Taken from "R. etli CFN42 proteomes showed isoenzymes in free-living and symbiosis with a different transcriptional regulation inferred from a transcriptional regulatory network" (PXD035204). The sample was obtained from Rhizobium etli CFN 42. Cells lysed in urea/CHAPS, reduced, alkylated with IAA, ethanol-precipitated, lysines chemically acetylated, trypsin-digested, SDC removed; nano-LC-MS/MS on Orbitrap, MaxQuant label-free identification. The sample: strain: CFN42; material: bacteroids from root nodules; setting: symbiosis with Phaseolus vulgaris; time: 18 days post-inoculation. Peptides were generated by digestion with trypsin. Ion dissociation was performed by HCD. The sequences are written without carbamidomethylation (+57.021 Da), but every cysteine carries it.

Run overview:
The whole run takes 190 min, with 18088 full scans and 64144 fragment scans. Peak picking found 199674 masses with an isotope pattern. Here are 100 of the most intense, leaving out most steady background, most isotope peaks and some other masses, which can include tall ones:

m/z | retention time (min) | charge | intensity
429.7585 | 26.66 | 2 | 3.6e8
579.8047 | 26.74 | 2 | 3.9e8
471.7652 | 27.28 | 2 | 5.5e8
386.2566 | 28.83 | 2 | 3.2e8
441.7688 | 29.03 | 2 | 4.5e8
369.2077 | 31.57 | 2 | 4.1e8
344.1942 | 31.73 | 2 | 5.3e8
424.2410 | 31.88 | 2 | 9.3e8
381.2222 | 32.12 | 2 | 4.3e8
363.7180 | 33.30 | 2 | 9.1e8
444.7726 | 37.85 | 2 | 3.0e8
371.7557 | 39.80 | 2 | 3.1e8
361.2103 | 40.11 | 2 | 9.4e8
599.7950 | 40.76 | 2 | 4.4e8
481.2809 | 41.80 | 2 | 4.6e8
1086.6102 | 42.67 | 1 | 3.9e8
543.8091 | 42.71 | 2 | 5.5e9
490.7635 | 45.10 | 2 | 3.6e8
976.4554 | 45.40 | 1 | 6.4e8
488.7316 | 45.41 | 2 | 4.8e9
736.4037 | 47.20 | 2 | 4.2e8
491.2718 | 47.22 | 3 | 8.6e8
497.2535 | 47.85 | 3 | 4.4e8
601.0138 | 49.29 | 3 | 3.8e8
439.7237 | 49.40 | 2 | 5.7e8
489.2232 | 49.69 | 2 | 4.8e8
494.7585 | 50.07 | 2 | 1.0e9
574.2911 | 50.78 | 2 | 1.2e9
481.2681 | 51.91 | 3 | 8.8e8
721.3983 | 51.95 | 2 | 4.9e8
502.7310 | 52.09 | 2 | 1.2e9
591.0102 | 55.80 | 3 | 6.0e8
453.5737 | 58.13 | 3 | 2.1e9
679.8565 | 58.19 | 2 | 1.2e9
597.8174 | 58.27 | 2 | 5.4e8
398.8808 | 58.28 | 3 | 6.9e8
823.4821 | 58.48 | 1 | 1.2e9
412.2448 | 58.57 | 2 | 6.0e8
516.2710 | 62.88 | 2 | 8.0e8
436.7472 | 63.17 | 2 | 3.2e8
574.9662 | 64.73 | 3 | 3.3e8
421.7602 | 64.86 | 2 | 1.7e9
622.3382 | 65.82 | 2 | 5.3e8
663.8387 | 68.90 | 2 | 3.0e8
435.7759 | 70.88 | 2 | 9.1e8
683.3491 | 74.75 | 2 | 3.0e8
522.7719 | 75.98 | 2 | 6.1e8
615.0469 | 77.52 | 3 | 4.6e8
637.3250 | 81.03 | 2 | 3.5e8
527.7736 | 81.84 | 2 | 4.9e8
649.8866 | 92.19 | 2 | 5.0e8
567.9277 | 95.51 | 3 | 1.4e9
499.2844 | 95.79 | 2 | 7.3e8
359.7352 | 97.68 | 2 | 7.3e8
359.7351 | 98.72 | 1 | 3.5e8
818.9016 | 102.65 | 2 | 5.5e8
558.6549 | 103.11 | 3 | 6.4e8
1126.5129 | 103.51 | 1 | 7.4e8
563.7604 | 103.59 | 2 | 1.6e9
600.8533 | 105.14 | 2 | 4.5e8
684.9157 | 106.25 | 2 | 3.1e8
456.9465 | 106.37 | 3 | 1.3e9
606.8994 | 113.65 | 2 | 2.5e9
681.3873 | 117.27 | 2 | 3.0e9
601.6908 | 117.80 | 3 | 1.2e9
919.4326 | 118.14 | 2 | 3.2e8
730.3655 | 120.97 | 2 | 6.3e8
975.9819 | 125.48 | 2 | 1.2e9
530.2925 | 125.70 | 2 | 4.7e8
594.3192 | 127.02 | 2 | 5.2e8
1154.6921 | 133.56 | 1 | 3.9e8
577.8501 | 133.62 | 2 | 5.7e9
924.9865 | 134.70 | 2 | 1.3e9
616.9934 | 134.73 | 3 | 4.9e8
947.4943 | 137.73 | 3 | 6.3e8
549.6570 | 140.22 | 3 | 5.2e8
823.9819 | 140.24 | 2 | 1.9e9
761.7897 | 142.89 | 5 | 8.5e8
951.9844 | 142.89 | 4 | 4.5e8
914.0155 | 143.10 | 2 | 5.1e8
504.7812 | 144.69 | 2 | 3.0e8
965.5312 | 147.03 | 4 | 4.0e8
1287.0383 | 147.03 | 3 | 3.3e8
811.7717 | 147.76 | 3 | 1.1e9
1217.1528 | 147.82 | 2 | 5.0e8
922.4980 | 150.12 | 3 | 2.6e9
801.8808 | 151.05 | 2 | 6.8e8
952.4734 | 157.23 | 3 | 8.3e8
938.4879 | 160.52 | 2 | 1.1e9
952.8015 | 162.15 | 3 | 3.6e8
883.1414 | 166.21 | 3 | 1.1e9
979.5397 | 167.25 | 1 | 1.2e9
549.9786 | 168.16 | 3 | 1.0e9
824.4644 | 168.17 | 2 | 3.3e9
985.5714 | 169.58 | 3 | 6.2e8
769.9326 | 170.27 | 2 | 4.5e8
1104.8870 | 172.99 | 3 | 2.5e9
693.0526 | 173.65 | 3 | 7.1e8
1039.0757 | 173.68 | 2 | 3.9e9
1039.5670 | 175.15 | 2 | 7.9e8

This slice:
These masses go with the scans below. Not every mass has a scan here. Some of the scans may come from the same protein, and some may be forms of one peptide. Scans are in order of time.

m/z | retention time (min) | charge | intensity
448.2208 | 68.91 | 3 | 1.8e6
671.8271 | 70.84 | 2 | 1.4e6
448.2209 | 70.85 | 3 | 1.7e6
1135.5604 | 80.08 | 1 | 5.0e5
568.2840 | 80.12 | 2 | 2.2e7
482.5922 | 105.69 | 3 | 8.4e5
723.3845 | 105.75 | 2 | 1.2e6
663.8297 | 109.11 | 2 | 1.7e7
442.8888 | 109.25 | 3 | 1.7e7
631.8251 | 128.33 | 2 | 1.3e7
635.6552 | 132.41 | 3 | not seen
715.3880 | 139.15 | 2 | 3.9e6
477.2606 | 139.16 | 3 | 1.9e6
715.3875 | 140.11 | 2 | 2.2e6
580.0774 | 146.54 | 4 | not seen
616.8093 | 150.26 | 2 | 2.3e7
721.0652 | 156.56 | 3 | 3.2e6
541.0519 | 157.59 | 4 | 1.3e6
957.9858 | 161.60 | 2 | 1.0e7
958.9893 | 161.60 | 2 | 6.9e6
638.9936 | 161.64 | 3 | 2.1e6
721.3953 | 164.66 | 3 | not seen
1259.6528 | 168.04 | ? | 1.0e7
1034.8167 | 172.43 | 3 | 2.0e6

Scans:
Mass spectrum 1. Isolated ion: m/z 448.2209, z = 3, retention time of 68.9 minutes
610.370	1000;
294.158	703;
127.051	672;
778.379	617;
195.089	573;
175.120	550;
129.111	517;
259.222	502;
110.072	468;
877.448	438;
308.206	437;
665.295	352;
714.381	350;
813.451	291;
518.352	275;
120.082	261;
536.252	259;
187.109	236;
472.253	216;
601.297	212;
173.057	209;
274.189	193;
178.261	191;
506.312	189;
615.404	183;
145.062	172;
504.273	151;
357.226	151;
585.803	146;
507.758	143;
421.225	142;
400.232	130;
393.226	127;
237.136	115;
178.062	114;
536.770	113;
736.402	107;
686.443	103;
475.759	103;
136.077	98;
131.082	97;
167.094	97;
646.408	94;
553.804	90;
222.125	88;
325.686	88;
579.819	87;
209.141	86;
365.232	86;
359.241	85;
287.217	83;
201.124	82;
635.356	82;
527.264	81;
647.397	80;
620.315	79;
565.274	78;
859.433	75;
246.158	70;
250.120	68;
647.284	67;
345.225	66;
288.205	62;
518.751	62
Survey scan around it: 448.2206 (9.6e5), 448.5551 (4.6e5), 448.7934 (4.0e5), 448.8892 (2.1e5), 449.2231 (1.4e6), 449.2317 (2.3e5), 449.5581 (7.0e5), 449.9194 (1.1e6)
Fragment ions: y1 +R = 175.120, y2 +V = 274.189, y3 +M[+15.9949] = 421.225, y4 +D = 536.252, y5 +E = 665.295, y6 +L = 778.379, y7 +V = 877.448, y8^2 +H = 507.758, y10^2 +VG = 585.803, b2 +GD = 173.057, b6 = 565.274, y3-64 = 357.226, y4-64 = 472.253, y5-64 = 601.297, y5-18 = 647.284, y6-64 = 714.381, y7-64 = 813.451, y7-18 = 859.433, y8-64^2 = 475.759, y9-18^2 = 527.264, y10-64^2 = 553.804, a2 = 145.062, internal-VGH = 294.158, internal-VGHV = 393.226, immonium H = 110.072
Call: GDVGHVLEDM[+15.9949]VR
Certainty: confident, 99%
Competing matches: none
From: Acetolactate synthase (ilvI, Q2K6H7)

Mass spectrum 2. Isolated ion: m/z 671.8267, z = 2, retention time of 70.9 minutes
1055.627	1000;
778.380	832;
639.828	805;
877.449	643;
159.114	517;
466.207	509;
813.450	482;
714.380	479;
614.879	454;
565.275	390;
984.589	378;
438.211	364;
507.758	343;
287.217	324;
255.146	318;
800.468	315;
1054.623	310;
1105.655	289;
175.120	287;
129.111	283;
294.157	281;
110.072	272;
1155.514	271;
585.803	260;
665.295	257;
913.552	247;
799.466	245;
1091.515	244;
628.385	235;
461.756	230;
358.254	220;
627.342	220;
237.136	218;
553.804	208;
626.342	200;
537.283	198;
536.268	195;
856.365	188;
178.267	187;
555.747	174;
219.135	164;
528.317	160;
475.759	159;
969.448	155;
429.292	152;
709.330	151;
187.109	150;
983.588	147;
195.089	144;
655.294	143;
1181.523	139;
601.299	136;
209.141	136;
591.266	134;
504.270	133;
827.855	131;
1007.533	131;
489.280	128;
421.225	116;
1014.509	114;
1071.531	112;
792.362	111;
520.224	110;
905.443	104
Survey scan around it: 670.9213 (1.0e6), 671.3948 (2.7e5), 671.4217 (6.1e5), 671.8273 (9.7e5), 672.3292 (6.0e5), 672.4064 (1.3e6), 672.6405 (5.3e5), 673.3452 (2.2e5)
The same neutral mass as scan 1, at another charge, but 2 min later. The peaks in common include that scan's b6, y1, y3, y5, y6, y7, y8^2 and y10^2.
Fragment ions: y1 +R = 175.120, y3 +M[+15.9949]V = 421.225, y5 +ED = 665.295, y6 +L = 778.380, y7 +V = 877.449, y8 +H = 1014.509, y8^2 = 507.758, y9 +G = 1071.531, y9^2 = 536.268, y10^2 +V = 585.803, b5 = 466.207, b6 +V = 565.275, y5-64 = 601.299, y6-64 = 714.380, y7-64 = 813.450, y8-64^2 = 475.759, y9-64 = 1007.533, y9-64^2 = 504.270, y10-64^2 = 553.804, a5 = 438.211, a6 = 537.283, precursor-64^2 = 639.828, internal-VGH = 294.157, immonium H = 110.072
Call: GDVGHVLEDM[+15.9949]VR
Certainty: confident, 99%
Competing matches: none
From: Acetolactate synthase (ilvI, Q2K6H7)
Looks chimeric with: SVGELM[+15.9949]ENQYR (2+), giving b2 = 187.109, y5 = 709.330, y6 = 856.365, y7 = 969.448, y9 = 1155.514

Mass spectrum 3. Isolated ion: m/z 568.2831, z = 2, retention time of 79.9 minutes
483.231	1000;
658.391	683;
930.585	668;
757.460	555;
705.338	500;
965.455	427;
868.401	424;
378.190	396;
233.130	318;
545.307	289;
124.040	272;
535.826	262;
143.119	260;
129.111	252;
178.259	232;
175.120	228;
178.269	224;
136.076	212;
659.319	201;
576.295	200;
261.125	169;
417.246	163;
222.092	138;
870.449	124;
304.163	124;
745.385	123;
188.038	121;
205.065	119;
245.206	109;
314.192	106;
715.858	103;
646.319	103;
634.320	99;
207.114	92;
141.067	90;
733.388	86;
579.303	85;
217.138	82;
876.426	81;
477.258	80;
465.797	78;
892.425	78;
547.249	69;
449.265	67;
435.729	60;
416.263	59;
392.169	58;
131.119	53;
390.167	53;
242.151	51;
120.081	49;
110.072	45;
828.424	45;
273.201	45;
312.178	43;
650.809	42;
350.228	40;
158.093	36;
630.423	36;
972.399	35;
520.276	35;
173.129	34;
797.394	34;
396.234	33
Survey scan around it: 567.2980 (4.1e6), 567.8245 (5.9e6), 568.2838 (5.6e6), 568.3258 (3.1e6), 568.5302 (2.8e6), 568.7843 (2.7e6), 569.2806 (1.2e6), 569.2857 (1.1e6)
Fragment ions: y1 +R = 175.120, y4 +GIA = 416.263, y5 +C = 576.295, y6 +E = 705.338, y7 +Y = 868.401, y8 +P = 965.455, y8^2 = 483.231, y1-17 = 158.093, a2 = 143.119, internal-GIA = 242.151, internal-PYE = 390.167, immonium Y = 136.076
Call: GIPYECGIAR
Certainty: confident, 99%
Competing matches: none
From: Soluble pyridine nucleotide transhydrogenase (RHE_CH01846, Q2K948)

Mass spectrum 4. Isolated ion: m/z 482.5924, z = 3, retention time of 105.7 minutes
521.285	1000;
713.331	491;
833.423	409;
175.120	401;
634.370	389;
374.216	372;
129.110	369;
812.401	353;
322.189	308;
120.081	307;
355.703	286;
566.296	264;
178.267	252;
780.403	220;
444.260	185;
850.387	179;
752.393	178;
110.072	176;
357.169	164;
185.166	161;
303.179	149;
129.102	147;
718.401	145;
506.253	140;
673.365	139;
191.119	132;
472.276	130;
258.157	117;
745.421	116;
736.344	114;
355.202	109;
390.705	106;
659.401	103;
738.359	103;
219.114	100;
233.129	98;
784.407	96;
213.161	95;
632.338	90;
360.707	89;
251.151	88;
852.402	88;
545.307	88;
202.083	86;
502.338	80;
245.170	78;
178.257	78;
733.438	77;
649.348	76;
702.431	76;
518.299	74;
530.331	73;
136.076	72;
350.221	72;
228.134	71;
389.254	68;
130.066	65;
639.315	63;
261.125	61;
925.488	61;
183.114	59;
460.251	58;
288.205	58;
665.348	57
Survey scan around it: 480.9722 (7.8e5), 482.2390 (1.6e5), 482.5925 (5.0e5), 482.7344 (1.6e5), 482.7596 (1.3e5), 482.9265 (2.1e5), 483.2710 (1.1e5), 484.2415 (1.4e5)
Fragment ions: y1 +R = 175.120, y3 +AG = 303.179, y4 +A = 374.216, y5 +F = 521.285, y6 +L = 634.370, y7 +V = 733.438, b2 +HL = 251.151, b3 +V = 350.221, b5 +TD = 566.296, b6 +M[+15.9949] = 713.331, b6^2 = 357.169, b7 +V = 812.401, b8 +L = 925.488, a7 = 784.407, internal-LV-28 = 185.166, internal-FA-28 = 191.119, internal-LV = 213.161, internal-FA = 219.114, immonium H = 110.072, immonium F = 120.081
Call: HLVTDM[+15.9949]VLFAAGR
Certainty: confident, 99%
Competing matches: none
From: Soluble pyridine nucleotide transhydrogenase (RHE_CH01846, Q2K948)

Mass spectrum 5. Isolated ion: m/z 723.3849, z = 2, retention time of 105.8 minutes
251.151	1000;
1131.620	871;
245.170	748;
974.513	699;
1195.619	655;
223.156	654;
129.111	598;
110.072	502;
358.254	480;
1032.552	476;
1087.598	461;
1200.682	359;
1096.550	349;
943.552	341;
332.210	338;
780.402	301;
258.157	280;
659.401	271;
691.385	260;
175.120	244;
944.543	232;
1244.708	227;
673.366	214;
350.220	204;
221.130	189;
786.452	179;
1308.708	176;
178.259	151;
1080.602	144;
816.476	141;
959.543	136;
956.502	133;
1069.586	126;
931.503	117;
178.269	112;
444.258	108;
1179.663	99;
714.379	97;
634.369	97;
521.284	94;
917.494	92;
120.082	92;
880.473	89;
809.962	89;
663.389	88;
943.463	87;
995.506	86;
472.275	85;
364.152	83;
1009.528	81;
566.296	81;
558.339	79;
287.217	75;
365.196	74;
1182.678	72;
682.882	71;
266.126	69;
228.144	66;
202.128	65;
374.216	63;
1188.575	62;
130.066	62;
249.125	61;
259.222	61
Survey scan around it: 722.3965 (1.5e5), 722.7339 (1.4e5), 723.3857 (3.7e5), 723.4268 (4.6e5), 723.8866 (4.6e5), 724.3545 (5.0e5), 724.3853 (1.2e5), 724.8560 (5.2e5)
Same neutral mass as scan 4, at another charge and at about the same time. Recurring here: scan 4's b2, b3, b5, y1, y4, y5 and y6.
Fragment ions: y1 +R = 175.120, y4 +AAG = 374.216, y5 +F = 521.284, y6 +L = 634.369, y8 +M[+15.9949]V = 880.473, y9 +D = 995.506, y10 +T = 1096.550, y11 +V = 1195.619, y12 +L = 1308.708, b2 +HL = 251.151, b3 +V = 350.220, b5 +TD = 566.296, y8-64 = 816.476, y9-64 = 931.503, y10-64 = 1032.552, y11-64 = 1131.620, y12-64 = 1244.708, b3-18 = 332.210, a2 = 223.156, precursor-64^2 = 691.385, precursor-18^2 = 714.379, immonium H = 110.072, immonium F = 120.082
Call: HLVTDM[+15.9949]VLFAAGR
Certainty: confident, 99%
Competing matches: none
From: Soluble pyridine nucleotide transhydrogenase (RHE_CH01846, Q2K948)

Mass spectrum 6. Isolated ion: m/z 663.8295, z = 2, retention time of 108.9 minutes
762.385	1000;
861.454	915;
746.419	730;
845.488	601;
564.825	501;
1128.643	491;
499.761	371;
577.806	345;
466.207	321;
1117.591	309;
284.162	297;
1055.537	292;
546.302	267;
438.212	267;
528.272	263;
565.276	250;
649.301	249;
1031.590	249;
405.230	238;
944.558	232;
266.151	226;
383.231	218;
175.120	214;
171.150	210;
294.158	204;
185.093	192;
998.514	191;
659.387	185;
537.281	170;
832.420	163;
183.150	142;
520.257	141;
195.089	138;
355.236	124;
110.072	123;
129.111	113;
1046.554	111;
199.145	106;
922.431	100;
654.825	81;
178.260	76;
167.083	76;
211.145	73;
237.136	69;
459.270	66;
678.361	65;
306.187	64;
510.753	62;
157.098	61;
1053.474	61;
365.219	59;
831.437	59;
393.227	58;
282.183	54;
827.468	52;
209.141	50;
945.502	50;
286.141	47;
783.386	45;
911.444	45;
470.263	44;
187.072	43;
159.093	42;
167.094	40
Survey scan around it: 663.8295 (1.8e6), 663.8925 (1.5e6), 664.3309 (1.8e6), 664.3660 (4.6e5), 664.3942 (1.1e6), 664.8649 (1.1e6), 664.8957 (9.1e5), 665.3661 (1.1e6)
Compared with scan 2, this peptide measures about 15.99 Da lighter. Shared peaks include that scan's b5, b6 and y1. Shifted by that mass: scan 2's y3 to 405.230, y5 to 649.301, y6 to 762.385, y7 to 861.454, y8 to 998.514.
Fragment ions: y1 +R = 175.120, y3 +MV = 405.230, y4 +D = 520.257, y5 +E = 649.301, y6 +L = 762.385, y7 +V = 861.454, y8 +H = 998.514, y8^2 = 499.761, y9 +G = 1055.537, y9^2 = 528.272, y10^2 +V = 577.806, b5 = 466.207, b6 +V = 565.276, b7 +L = 678.361, b9 +ED = 922.431, b10 +M = 1053.474, a5 = 438.212, a6 = 537.281, precursor-18^2 = 654.825, internal-VG = 157.098, internal-GH-28 = 167.094, internal-GH = 195.089, internal-HV-28 = 209.141, internal-HV = 237.136, internal-VGH = 294.158, internal-VGHV = 393.227, immonium H = 110.072
Call: GDVGHVLEDMVR
Certainty: confident, 99%
Competing matches: none
From: Acetolactate synthase (ilvI, Q2K6H7)
Looks chimeric with: VVPSVVSISVQGR (2+), giving b2 = 199.145, b4 = 383.231, y4 = 459.270, y5 = 546.302, y6 = 659.387, y7 = 746.419, y8 = 845.488, y9 = 944.558, y10 = 1031.590, y11 = 1128.643

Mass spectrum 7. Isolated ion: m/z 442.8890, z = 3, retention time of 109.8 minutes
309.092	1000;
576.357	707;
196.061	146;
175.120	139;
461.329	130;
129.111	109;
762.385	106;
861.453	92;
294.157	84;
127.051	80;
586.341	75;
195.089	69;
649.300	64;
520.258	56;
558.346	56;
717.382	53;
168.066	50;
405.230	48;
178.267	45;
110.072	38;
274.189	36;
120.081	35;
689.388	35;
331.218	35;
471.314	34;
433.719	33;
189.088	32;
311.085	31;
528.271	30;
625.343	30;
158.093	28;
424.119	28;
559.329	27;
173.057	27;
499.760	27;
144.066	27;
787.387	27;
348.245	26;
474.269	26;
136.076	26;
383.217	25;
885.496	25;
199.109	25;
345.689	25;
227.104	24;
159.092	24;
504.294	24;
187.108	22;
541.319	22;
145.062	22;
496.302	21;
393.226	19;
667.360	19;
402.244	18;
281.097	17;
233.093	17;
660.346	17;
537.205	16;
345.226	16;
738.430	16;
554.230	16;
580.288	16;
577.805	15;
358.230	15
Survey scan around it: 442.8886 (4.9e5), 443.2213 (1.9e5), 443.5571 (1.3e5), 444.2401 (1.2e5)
Same neutral mass as scan 6, in a different charge state. The peaks in common include that scan's y3, y4, y5, y6, y7, y8^2, y9^2 and y10^2.
Fragment ions: y1 +R = 175.120, y2 +V = 274.189, y3 +M = 405.230, y4 +D = 520.258, y5 +E = 649.300, y6 +L = 762.385, y7 +V = 861.453, y8^2 +H = 499.760, y9^2 +G = 528.271, y10^2 +V = 577.805, b2 +GD = 173.057, y1-17 = 158.093, b7-18 = 660.346, a2 = 145.062, immonium H = 110.072
Call: GDVGHVLEDMVR
Certainty: confident, 99%
Competing matches: none
From: Acetolactate synthase (ilvI, Q2K6H7)

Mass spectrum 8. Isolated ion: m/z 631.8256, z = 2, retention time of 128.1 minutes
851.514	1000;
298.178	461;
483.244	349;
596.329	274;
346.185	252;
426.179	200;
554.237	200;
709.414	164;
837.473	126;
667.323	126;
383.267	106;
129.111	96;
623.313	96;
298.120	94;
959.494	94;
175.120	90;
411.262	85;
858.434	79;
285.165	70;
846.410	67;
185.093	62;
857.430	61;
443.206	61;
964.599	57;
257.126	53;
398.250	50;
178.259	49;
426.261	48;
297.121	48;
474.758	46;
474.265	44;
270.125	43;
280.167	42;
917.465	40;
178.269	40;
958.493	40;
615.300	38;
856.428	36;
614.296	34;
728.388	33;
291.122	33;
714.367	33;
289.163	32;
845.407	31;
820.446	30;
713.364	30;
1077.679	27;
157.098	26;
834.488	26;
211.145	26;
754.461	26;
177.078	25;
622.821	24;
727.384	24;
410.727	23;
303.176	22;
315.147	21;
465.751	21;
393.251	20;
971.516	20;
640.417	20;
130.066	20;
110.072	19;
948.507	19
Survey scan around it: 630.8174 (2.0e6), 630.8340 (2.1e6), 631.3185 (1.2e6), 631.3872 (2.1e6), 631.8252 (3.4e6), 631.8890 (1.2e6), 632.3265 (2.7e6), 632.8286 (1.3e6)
Fragment ions: y1 +R = 175.120, y2 +N = 289.163, y3 +G = 346.185, y4 +H = 483.244, y5 +L = 596.329, y6 +L = 709.414, y7 +Q = 837.473, b2 +[-17.0265]-QW = 298.120, b3 +Q = 426.179, b4 +Q = 554.237, b5 +L = 667.323, b7 +LH = 917.465, y7-17 = 820.446, y7-17^2 = 410.727, y8-17 = 948.507, y8-17^2 = 474.758, a2 = 270.125, precursor-18^2 = 622.821, precursor-17^2 = 623.313, internal-QQ = 257.126, internal-WQ = 315.147, internal-WQQ = 443.206, immonium H = 110.072
Call: [-17.0265]-QWQQLLHGNR
Certainty: confident, 99%
Competing matches: none
From: Acetolactate synthase (ilvI, Q2K6H7)
Looks chimeric with: SPLIPNGPLVVR (2+), giving b2 = 185.093, b3 = 298.178, b4 = 411.262, y6 = 640.417, y7 = 754.461, y8 = 851.514, y9 = 964.599, y10 = 1077.679

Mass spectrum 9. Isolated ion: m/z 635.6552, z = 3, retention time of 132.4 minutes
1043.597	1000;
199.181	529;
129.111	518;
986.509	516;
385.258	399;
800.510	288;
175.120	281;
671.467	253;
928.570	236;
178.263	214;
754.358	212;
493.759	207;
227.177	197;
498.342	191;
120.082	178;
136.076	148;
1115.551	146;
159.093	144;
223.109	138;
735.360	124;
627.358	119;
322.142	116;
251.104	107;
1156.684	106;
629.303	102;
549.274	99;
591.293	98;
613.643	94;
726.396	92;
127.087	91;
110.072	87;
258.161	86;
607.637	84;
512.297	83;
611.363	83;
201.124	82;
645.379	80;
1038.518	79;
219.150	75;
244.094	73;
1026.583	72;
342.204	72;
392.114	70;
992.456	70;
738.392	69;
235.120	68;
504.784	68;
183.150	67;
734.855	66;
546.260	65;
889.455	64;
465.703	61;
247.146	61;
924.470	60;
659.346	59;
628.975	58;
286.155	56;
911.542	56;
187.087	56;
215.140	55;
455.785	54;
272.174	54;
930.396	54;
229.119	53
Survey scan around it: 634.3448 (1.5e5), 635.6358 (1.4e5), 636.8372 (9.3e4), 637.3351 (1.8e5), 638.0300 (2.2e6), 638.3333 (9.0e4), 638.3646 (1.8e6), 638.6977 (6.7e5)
Fragment ions: y1 +R = 175.120, y5 = 591.293, y6 +Y = 754.358, b6 = 738.392, b7 +W = 924.470, b8 +N = 1038.518, b12-18^2 = 734.855, immonium Y = 136.076, immonium W = 159.093
Call: NQRPELWNIYN[+0.9840]GMIR
Certainty: leaning, 75%
Competing matches: none
From: Sulfate adenylyltransferase subunit 2 (cysD, Q2KB48), if the peptide is right

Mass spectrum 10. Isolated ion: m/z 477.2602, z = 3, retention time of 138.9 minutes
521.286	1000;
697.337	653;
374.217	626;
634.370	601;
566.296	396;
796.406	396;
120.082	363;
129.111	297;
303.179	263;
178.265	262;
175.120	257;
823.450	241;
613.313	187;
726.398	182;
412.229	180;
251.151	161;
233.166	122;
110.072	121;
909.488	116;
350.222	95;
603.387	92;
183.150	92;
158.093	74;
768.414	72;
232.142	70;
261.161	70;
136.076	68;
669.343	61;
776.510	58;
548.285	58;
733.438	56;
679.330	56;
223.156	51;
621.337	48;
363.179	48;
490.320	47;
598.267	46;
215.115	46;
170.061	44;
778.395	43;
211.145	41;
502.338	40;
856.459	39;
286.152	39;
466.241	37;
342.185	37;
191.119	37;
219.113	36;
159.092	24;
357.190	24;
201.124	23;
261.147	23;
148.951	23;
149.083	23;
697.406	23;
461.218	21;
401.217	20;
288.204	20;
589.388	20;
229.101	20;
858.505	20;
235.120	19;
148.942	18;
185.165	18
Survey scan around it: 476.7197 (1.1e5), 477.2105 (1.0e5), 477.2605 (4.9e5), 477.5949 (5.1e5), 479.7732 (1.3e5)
Compared with scan 5, the neutral mass is about 16.00 Da lighter. Recurring here: scan 5's b2, b3, b5, y1, y4, y5 and y6.
Fragment ions: y1 +R = 175.120, y2 +G = 232.142, y3 +A = 303.179, y4 +A = 374.217, y5 +F = 521.286, y5^2 = 261.147, y6 +L = 634.370, y7 +V = 733.438, b2 +HL = 251.151, b3 +V = 350.222, b5 +TD = 566.296, b6 +M = 697.337, b7 +V = 796.406, b8 +L = 909.488, y1-17 = 158.093, y2-17 = 215.115, y3-17 = 286.152, y4-17 = 357.190, b5-18 = 548.285, b6-18 = 679.330, b7-18 = 778.395, a2 = 223.156, a6 = 669.343, a7 = 768.414, internal-FA-28 = 191.119, internal-VT = 201.124, internal-FA = 219.113, internal-LF-28 = 233.166, internal-LF = 261.161, immonium H = 110.072, immonium F = 120.082
Call: HLVTDMVLFAAGR
Certainty: confident, 99%
Competing matches: none
From: Soluble pyridine nucleotide transhydrogenase (RHE_CH01846, Q2K948)

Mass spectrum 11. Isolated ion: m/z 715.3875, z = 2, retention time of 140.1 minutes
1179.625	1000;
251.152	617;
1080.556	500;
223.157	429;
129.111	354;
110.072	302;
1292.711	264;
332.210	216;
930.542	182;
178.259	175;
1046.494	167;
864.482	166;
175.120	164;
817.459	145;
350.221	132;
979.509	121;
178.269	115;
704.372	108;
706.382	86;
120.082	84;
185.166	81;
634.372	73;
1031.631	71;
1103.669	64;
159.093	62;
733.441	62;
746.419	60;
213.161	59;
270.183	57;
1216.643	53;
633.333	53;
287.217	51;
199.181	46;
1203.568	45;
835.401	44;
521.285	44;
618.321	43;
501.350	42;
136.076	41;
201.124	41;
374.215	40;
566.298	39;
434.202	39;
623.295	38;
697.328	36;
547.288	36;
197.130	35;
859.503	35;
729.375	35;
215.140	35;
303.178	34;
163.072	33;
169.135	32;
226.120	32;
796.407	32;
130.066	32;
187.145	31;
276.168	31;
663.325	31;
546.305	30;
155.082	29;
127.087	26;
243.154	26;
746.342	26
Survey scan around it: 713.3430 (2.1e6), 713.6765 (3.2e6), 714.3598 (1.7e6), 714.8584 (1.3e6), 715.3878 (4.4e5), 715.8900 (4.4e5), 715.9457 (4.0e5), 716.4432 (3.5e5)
The same neutral mass as scan 10, at another charge. Shared peaks include scan 10's b5, b7, y1, y3, y4, y5, y6 and y7.
Fragment ions: y1 +R = 175.120, y3 +AG = 303.178, y4 +A = 374.215, y5 +F = 521.285, y6 +L = 634.372, y7 +V = 733.441, y8 +M = 864.482, y9 +D = 979.509, y10 +T = 1080.556, y11 +V = 1179.625, y12 +L = 1292.711, b2 +HL = 251.152, b3 +V = 350.221, b5 +TD = 566.298, b7 +MV = 796.407, b3-18 = 332.210, a2 = 223.157, precursor-18^2 = 706.382, internal-LV-28 = 185.166, internal-VT = 201.124, internal-LV = 213.161, immonium H = 110.072, immonium F = 120.082
Call: HLVTDMVLFAAGR
Certainty: confident, 99%
Competing matches: none
From: Soluble pyridine nucleotide transhydrogenase (RHE_CH01846, Q2K948)

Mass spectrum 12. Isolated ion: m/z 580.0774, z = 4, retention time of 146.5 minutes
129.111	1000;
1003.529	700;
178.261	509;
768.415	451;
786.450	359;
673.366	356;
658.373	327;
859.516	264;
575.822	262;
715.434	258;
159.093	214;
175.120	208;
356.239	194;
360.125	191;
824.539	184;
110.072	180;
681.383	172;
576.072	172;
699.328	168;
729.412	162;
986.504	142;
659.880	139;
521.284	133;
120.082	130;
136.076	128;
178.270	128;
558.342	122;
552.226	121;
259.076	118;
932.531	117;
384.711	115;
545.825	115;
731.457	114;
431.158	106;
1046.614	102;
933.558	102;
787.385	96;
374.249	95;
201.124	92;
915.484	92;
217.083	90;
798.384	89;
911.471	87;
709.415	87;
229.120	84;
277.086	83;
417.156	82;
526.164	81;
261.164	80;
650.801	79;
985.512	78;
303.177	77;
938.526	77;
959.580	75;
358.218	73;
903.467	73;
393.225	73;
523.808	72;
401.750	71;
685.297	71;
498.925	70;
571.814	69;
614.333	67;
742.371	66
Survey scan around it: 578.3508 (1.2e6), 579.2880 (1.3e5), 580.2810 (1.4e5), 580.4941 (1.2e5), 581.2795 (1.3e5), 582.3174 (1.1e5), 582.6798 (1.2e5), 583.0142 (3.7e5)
Fragment ions: y1 +R = 175.120, y3 +FA = 393.225, y4 +Q = 521.284, y6 +EH = 787.385, y10^2 = 614.333, y15^2 = 911.471, b7 = 824.539, b9^2 +HE = 545.825, b11^2 +VE = 659.880, b12^2 +V = 709.415, precursor-17^4 = 575.822, immonium H = 110.072, immonium F = 120.082, precursor-17^4 isotope = 576.072
Call: RLLITLNHEVEVLEHQFAR
Certainty: confident, 99%
Competing matches: none
From: Soluble pyridine nucleotide transhydrogenase (RHE_CH01846, Q2K948)

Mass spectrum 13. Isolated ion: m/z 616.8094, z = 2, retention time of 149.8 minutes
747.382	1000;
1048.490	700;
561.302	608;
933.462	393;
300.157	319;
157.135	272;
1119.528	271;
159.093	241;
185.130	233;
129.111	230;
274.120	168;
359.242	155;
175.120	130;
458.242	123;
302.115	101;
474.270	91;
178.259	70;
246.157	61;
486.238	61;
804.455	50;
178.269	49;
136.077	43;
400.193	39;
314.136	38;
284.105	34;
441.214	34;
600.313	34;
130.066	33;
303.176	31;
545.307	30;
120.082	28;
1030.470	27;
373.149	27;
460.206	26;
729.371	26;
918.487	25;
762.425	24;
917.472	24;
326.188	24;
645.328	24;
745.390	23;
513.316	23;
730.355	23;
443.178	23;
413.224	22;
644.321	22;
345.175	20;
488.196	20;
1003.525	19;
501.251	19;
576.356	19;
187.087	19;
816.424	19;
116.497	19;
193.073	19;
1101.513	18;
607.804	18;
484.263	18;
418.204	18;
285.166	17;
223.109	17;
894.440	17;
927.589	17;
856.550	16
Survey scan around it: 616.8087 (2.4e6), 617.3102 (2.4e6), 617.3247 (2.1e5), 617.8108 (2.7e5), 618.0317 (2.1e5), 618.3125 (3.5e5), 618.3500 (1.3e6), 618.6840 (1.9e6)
Fragment ions: y1 +R = 175.120, y2 +A = 246.157, y3 +I = 359.242, y4 +D = 474.270, y5 +S = 561.302, y6 +W = 747.382, y7 +W = 933.462, y8 +D = 1048.490, y9 +A = 1119.528, b2 +LA = 185.130, b3 +D = 300.157, b4 +W = 486.238, y6-18 = 729.371, y6-17 = 730.355, y9-18 = 1101.513, a2 = 157.135, a4 = 458.242, precursor-18^2 = 607.804, internal-WS = 274.120, internal-DW = 302.115, internal-DWW = 488.196, immonium W = 159.093
Call: LADWWSDIAR
Certainty: confident, 99%
Competing matches: none
From: Acetolactate synthase (ilvI, Q2K6H7)

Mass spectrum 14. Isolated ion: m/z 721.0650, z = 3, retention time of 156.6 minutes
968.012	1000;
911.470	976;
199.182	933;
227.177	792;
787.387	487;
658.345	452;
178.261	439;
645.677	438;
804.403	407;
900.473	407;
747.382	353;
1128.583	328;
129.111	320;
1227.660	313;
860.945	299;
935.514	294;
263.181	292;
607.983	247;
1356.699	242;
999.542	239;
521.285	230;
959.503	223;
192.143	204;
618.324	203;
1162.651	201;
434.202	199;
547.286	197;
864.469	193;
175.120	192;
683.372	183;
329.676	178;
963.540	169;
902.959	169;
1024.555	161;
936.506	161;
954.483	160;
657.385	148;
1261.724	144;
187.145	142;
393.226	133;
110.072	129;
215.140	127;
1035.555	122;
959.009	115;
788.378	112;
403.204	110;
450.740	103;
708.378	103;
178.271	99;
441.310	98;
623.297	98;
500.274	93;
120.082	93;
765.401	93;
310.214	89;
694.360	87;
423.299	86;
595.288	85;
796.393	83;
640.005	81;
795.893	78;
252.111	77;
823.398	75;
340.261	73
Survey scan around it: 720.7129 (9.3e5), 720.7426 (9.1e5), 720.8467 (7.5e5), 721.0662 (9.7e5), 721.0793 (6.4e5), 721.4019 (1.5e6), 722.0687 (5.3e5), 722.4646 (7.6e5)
Relative to scan 12, the neutral mass is about 156.11 Da lighter. The peaks in common include that scan's y1, y3, y4, y6 and y15^2.
Fragment ions: y1 +R = 175.120, y3 +FA = 393.226, y4 +Q = 521.285, y5 +H = 658.345, y5^2 = 329.676, y6 +E = 787.387, y7 +L = 900.473, y7^2 = 450.740, y8 +V = 999.542, y8^2 = 500.274, y9 +E = 1128.583, y10 +V = 1227.660, y11 +E = 1356.699, y12^2 +H = 747.382, y13^2 +N = 804.403, y14^2 +L = 860.945, y15^2 +T = 911.470, y15^3 = 607.983, y16^2 +I = 968.012, y16^3 = 645.677, y17^2 +L = 1024.555, y17^3 = 683.372, b2 +LL = 227.177, b3 +I = 340.261, b4 +T = 441.310, b10 = 1162.651, b11 +V = 1261.724, y13-17^2 = 795.893, y15-17^2 = 902.959, y16-18^2 = 959.009, y16-17^2 = 959.503, b4-18 = 423.299, a2 = 199.182, internal-IT-28 = 187.145, internal-IT = 215.140, internal-NH = 252.111, immonium H = 110.072, immonium F = 120.082, y13-17^2 isotope = 796.393
Call: LLITLNHEVEVLEHQFAR
Certainty: confident, 99%
Competing matches: none
From: Soluble pyridine nucleotide transhydrogenase (RHE_CH01846, Q2K948)

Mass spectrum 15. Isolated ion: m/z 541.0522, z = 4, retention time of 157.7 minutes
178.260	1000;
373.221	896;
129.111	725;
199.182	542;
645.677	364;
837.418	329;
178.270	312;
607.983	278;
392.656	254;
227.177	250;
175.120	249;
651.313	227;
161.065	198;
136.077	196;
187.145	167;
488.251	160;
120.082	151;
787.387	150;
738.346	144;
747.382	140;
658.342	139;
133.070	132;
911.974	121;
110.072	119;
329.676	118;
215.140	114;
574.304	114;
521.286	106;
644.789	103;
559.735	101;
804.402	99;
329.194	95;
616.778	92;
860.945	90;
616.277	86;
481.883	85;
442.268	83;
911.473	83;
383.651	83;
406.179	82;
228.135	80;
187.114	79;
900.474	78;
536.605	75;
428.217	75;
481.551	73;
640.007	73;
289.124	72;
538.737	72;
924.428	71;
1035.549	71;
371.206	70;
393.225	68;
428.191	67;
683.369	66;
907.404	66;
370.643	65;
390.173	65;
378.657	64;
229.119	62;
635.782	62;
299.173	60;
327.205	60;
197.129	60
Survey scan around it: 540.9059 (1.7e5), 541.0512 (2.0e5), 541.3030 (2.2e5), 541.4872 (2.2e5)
Same neutral mass as scan 14, in a different charge state. Shared peaks include that scan's y7, y12^2, y13^2, y14^2, y15^2, y15^3, y16^3 and y17^3.
Fragment ions: y1 +R = 175.120, y3 +FA = 393.225, y4 +Q = 521.286, y5 +H = 658.342, y5^2 = 329.676, y6 +E = 787.387, y7 +L = 900.474, y12^2 = 747.382, y13^2 +N = 804.402, y13^3 = 536.605, y14^2 +L = 860.945, y14^3 = 574.304, y15^2 +T = 911.473, y15^3 = 607.983, y16^3 +I = 645.677, y17^3 +L = 683.369, b2 +LL = 227.177, a2 = 199.182, internal-ITLN = 442.268, immonium H = 110.072, immonium F = 120.082, y15^2 isotope = 911.974
Call: LLITLNHEVEVLEHQFAR
Certainty: confident, 99%
Competing matches: none
From: Soluble pyridine nucleotide transhydrogenase (RHE_CH01846, Q2K948)

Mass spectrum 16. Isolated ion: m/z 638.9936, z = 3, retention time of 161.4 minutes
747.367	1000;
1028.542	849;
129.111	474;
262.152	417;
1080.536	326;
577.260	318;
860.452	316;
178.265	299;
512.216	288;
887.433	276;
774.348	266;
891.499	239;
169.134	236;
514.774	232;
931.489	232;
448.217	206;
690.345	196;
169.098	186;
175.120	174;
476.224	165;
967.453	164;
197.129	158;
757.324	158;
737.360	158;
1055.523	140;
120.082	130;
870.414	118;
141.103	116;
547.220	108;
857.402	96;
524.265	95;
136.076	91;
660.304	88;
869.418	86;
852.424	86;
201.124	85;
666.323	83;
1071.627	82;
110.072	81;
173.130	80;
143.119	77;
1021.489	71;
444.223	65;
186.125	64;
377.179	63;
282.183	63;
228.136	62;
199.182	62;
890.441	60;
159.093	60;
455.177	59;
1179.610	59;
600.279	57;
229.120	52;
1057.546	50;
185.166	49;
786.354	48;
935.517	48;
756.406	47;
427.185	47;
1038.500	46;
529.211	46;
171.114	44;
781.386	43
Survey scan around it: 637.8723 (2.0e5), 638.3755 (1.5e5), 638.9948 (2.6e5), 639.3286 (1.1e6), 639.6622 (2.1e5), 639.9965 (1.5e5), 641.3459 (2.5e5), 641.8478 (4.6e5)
Fragment ions: y1 +R = 175.120, y2 +S = 262.152, y3 +D = 377.179, y4 +A = 448.217, y5 +E = 577.260, y6 +L = 690.345, y7 +G = 747.367, y8 +I = 860.452, y9 +A = 931.489, y10 +P = 1028.542, y10^2 = 514.774, b6 = 547.220, b7 +L = 660.304, b8 +N = 774.348, b9 +L = 887.433, b11 +PA = 1055.523, b6-18 = 529.211, b8-17 = 757.324, b9-18 = 869.418, b9-17 = 870.414, b10-17 = 967.453, b11-17 = 1038.500, internal-PA-28 = 141.103, internal-IG-28 = 143.119, internal-PA = 169.098, internal-IG = 171.114, internal-LN = 228.136, internal-LPA = 282.183
Call: MGATDALNLPAIGLEADSR
Certainty: confident, 99%
Competing matches: none
From: Soluble pyridine nucleotide transhydrogenase (RHE_CH01846, Q2K948)

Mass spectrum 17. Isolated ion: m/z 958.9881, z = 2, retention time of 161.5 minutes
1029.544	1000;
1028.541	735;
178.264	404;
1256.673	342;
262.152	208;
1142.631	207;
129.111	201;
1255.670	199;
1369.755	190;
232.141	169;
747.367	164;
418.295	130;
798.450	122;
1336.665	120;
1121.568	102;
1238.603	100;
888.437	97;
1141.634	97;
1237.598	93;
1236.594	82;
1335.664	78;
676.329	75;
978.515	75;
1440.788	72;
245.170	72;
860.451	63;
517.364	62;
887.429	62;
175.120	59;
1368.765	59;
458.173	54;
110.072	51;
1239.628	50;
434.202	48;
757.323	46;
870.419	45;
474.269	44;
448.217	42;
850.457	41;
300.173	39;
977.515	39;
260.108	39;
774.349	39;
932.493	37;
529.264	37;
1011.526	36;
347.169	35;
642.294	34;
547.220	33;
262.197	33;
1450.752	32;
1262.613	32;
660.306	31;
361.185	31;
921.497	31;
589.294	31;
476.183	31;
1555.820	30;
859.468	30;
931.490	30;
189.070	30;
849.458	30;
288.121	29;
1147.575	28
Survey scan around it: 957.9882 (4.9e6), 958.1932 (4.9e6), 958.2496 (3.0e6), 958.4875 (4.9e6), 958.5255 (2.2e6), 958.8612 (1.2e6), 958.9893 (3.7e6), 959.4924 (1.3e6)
Fragment ions: y1 +R = 175.120, y2 +S = 262.152, y4 +AD = 448.217, y7 +GLE = 747.367, y8 +I = 860.451, y9 +A = 931.490, y10 +P = 1028.541, y11 +L = 1141.634, y12 +N = 1255.670, y13 +L = 1368.765, b2 +MG = 189.070, b3 +A = 260.108, b5 +TD = 476.183, b6 +A = 547.220, b7 +L = 660.306, b8 +N = 774.349, b9 +L = 887.429, b5-18 = 458.173, b7-18 = 642.294, b8-17 = 757.323, internal-ATD = 288.121, b9 isotope = 888.437, y9 isotope = 932.493, y10 isotope = 1029.544, y11 isotope = 1142.631, y12 isotope = 1256.673
Call: MGATDALNLPAIGLEADSR via the M+2 peak
Certainty: confident, 99%
Competing matches: none
From: Soluble pyridine nucleotide transhydrogenase (RHE_CH01846, Q2K948)

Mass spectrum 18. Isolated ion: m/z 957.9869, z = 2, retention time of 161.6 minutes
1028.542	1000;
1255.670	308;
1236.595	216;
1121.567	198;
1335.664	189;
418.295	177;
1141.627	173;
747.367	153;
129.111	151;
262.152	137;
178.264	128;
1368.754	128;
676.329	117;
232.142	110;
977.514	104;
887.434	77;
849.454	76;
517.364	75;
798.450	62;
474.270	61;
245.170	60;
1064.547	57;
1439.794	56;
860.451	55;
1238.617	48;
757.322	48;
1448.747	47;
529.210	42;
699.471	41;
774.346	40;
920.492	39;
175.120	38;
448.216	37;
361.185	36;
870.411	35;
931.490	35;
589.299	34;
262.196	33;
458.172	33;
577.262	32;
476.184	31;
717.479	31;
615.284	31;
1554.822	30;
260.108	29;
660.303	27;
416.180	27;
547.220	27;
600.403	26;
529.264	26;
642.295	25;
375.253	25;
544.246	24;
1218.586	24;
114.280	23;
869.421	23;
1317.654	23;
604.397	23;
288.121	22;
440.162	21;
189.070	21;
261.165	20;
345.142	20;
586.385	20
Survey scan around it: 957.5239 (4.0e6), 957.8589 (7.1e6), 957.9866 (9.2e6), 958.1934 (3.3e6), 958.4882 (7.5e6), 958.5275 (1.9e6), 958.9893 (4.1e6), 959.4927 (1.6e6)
Same neutral mass as scan 16, in a different charge state and at about the same time. Recurring here: that scan's y1, y2, y4, y5, y7, y8, y9 and y10.
Fragment ions: y1 +R = 175.120, y2 +S = 262.152, y4 +AD = 448.216, y5 +E = 577.262, y7 +GL = 747.367, y8 +I = 860.451, y9 +A = 931.490, y10 +P = 1028.542, y11 +L = 1141.627, y12 +N = 1255.670, y13 +L = 1368.754, y14 +A = 1439.794, y15 +D = 1554.822, b2 +MG = 189.070, b3 +A = 260.108, b5 +TD = 476.184, b6 +A = 547.220, b7 +L = 660.303, b8 +N = 774.346, b9 +L = 887.434, b5-18 = 458.172, b6-18 = 529.210, b7-18 = 642.295, b8-17 = 757.322, b9-18 = 869.421, b9-17 = 870.411, internal-ATD = 288.121, internal-GATD = 345.142
Call: MGATDALNLPAIGLEADSR
Certainty: confident, 99%
Competing matches: none
From: Soluble pyridine nucleotide transhydrogenase (RHE_CH01846, Q2K948)

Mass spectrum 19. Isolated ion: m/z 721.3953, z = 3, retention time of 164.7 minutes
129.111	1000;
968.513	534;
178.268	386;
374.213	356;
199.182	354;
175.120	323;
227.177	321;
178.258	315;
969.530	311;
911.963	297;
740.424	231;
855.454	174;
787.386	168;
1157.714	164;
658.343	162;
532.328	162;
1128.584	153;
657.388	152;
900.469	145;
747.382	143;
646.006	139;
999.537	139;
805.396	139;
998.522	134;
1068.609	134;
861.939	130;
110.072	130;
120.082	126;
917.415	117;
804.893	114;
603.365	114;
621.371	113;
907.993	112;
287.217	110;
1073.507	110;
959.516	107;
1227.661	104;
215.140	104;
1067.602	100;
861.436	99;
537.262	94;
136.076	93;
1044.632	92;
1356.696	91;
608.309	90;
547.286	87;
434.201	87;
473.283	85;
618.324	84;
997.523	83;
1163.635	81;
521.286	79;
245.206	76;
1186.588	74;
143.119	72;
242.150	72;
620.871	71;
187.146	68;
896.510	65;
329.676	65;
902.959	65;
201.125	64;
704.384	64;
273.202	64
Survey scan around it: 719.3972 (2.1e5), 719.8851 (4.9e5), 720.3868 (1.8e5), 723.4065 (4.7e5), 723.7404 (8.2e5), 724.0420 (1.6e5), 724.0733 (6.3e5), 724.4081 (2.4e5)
Fragment ions: y1 +R = 175.120, y4 +QFA = 521.286, y5 +H = 658.343, y5^2 = 329.676, y6 +E = 787.386, y7 +L = 900.469, y8 +V = 999.537, y9 +E = 1128.584, y10 +V = 1227.661, y11 +E = 1356.696, y12^2 +H = 747.382, y13^2 +D = 804.893, y14^2 +L = 861.436, y15^2 +T = 911.963, y15^3 = 608.309, y16^2 +I = 968.513, y16^3 = 646.006, b2 +LL = 227.177, b10 = 1163.635, y15-18^2 = 902.959, a2 = 199.182, immonium H = 110.072, immonium F = 120.082, y13^2 isotope = 805.396, y14^2 isotope = 861.939
Call: LLITLDHEVEVLEHQFAR
Certainty: confident, 99%
Competing matches: none
From: Soluble pyridine nucleotide transhydrogenase (RHE_CH01846, Q2K948) (or a close relative)

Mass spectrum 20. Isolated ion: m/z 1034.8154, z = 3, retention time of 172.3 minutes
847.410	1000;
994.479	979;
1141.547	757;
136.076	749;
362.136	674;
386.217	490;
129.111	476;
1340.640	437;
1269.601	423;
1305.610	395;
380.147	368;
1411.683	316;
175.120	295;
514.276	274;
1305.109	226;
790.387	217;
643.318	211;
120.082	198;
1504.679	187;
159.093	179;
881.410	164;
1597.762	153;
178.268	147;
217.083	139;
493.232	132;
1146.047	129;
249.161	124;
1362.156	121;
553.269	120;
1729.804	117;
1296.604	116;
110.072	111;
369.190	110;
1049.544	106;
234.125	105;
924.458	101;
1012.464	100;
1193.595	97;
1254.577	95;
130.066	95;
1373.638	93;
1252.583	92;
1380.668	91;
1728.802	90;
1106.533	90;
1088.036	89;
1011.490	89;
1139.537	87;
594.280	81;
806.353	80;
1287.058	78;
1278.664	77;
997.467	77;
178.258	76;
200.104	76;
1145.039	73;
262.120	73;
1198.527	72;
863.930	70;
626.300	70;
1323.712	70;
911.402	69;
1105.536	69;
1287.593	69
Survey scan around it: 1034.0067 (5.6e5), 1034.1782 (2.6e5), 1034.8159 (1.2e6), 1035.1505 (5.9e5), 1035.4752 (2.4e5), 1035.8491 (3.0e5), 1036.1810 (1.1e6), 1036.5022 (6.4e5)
Fragment ions: y1 +R = 175.120, y3 +PN = 386.217, y4 +Q = 514.276, y5 +E = 643.318, y6 +F = 790.387, y7 +G = 847.410, y8 +F = 994.479, y9 +F = 1141.547, y10 +Q = 1269.601, y11 +A = 1340.640, y12 +A = 1411.683, y13 +W = 1597.762, y14 +M = 1728.802, y16^2 +HQ = 997.467, y19^2 +VGQ = 1139.537, y21^2 +TE = 1254.577, y22^2 +T = 1305.109, b2 +DT = 217.083, b3 +Y = 380.147, b4 +I = 493.232, b5 +T = 594.280, b12 = 1373.638, b13 +M = 1504.679, b15^2 +WA = 881.410, y3-17 = 369.190, y10-17 = 1252.583, y22-17^2 = 1296.604, b3-18 = 362.136, b7-18 = 806.353, internal-AQ = 200.104, immonium H = 110.072, immonium F = 120.082, immonium Y = 136.076, immonium W = 159.093, y22^2 isotope = 1305.610, y14 isotope = 1729.804
Call: DTYITTEVGQHQMWAAQFFGFEQPNR via the M+1 peak
Certainty: confident, 99%
Competing matches: none
From: Acetolactate synthase (ilvI, Q2K6H7)

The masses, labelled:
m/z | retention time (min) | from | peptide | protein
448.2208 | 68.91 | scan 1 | GDVGHVLEDM[+15.9949]VR | ilvI
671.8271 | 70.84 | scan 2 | GDVGHVLEDM[+15.9949]VR | ilvI
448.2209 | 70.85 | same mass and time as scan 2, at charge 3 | GDVGHVLEDM[+15.9949]VR | ilvI
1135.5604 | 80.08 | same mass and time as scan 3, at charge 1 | GIPYECGIAR | Soluble pyridine nucleotide transhydrogenase (Q2K948)
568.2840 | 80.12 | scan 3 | GIPYECGIAR | Soluble pyridine nucleotide transhydrogenase (Q2K948)
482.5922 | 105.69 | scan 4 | HLVTDM[+15.9949]VLFAAGR | Soluble pyridine nucleotide transhydrogenase (Q2K948)
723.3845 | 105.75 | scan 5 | HLVTDM[+15.9949]VLFAAGR | Soluble pyridine nucleotide transhydrogenase (Q2K948)
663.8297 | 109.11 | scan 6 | GDVGHVLEDMVR | ilvI
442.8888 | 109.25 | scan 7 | GDVGHVLEDMVR | ilvI
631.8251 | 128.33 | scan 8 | [-17.0265]-QWQQLLHGNR | ilvI
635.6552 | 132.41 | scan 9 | NQRPELWNIYN[+0.9840]GMIR (uncertain) | cysD, if the peptide is right
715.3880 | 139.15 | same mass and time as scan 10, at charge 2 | HLVTDMVLFAAGR | Soluble pyridine nucleotide transhydrogenase (Q2K948)
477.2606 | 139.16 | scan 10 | HLVTDMVLFAAGR | Soluble pyridine nucleotide transhydrogenase (Q2K948)
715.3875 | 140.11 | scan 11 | HLVTDMVLFAAGR | Soluble pyridine nucleotide transhydrogenase (Q2K948)
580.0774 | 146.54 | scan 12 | RLLITLNHEVEVLEHQFAR | Soluble pyridine nucleotide transhydrogenase (Q2K948)
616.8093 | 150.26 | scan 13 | LADWWSDIAR | ilvI
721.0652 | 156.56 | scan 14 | LLITLNHEVEVLEHQFAR | Soluble pyridine nucleotide transhydrogenase (Q2K948)
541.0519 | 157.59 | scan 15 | LLITLNHEVEVLEHQFAR | Soluble pyridine nucleotide transhydrogenase (Q2K948)
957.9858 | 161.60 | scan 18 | MGATDALNLPAIGLEADSR | Soluble pyridine nucleotide transhydrogenase (Q2K948)
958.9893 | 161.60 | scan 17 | MGATDALNLPAIGLEADSR via the M+2 peak | Soluble pyridine nucleotide transhydrogenase (Q2K948)
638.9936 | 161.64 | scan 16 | MGATDALNLPAIGLEADSR | Soluble pyridine nucleotide transhydrogenase (Q2K948)
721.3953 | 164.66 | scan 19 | LLITLDHEVEVLEHQFAR | Soluble pyridine nucleotide transhydrogenase (Q2K948) (or a close relative)
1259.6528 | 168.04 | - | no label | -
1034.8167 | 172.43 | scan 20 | DTYITTEVGQHQMWAAQFFGFEQPNR via the M+1 peak | ilvI

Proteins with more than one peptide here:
- Scans 1, 2, 6, 7, 8, 13 and 20: 4 peptides of Acetolactate synthase (ilvI, Q2K6H7). These scans cover residues 320-331, 345-354, 387-412 and 482-491 of its 585 residues.
- Scans 3, 4, 5, 10, 11, 12, 14, 15, 16, 17, 18 and 19: 6 peptides of Soluble pyridine nucleotide transhydrogenase (RHE_CH01846, Q2K948). These scans cover residues 97-115, 268-299 and 379-388 of its 478 residues. 1 of the peptides could also come from a close relative.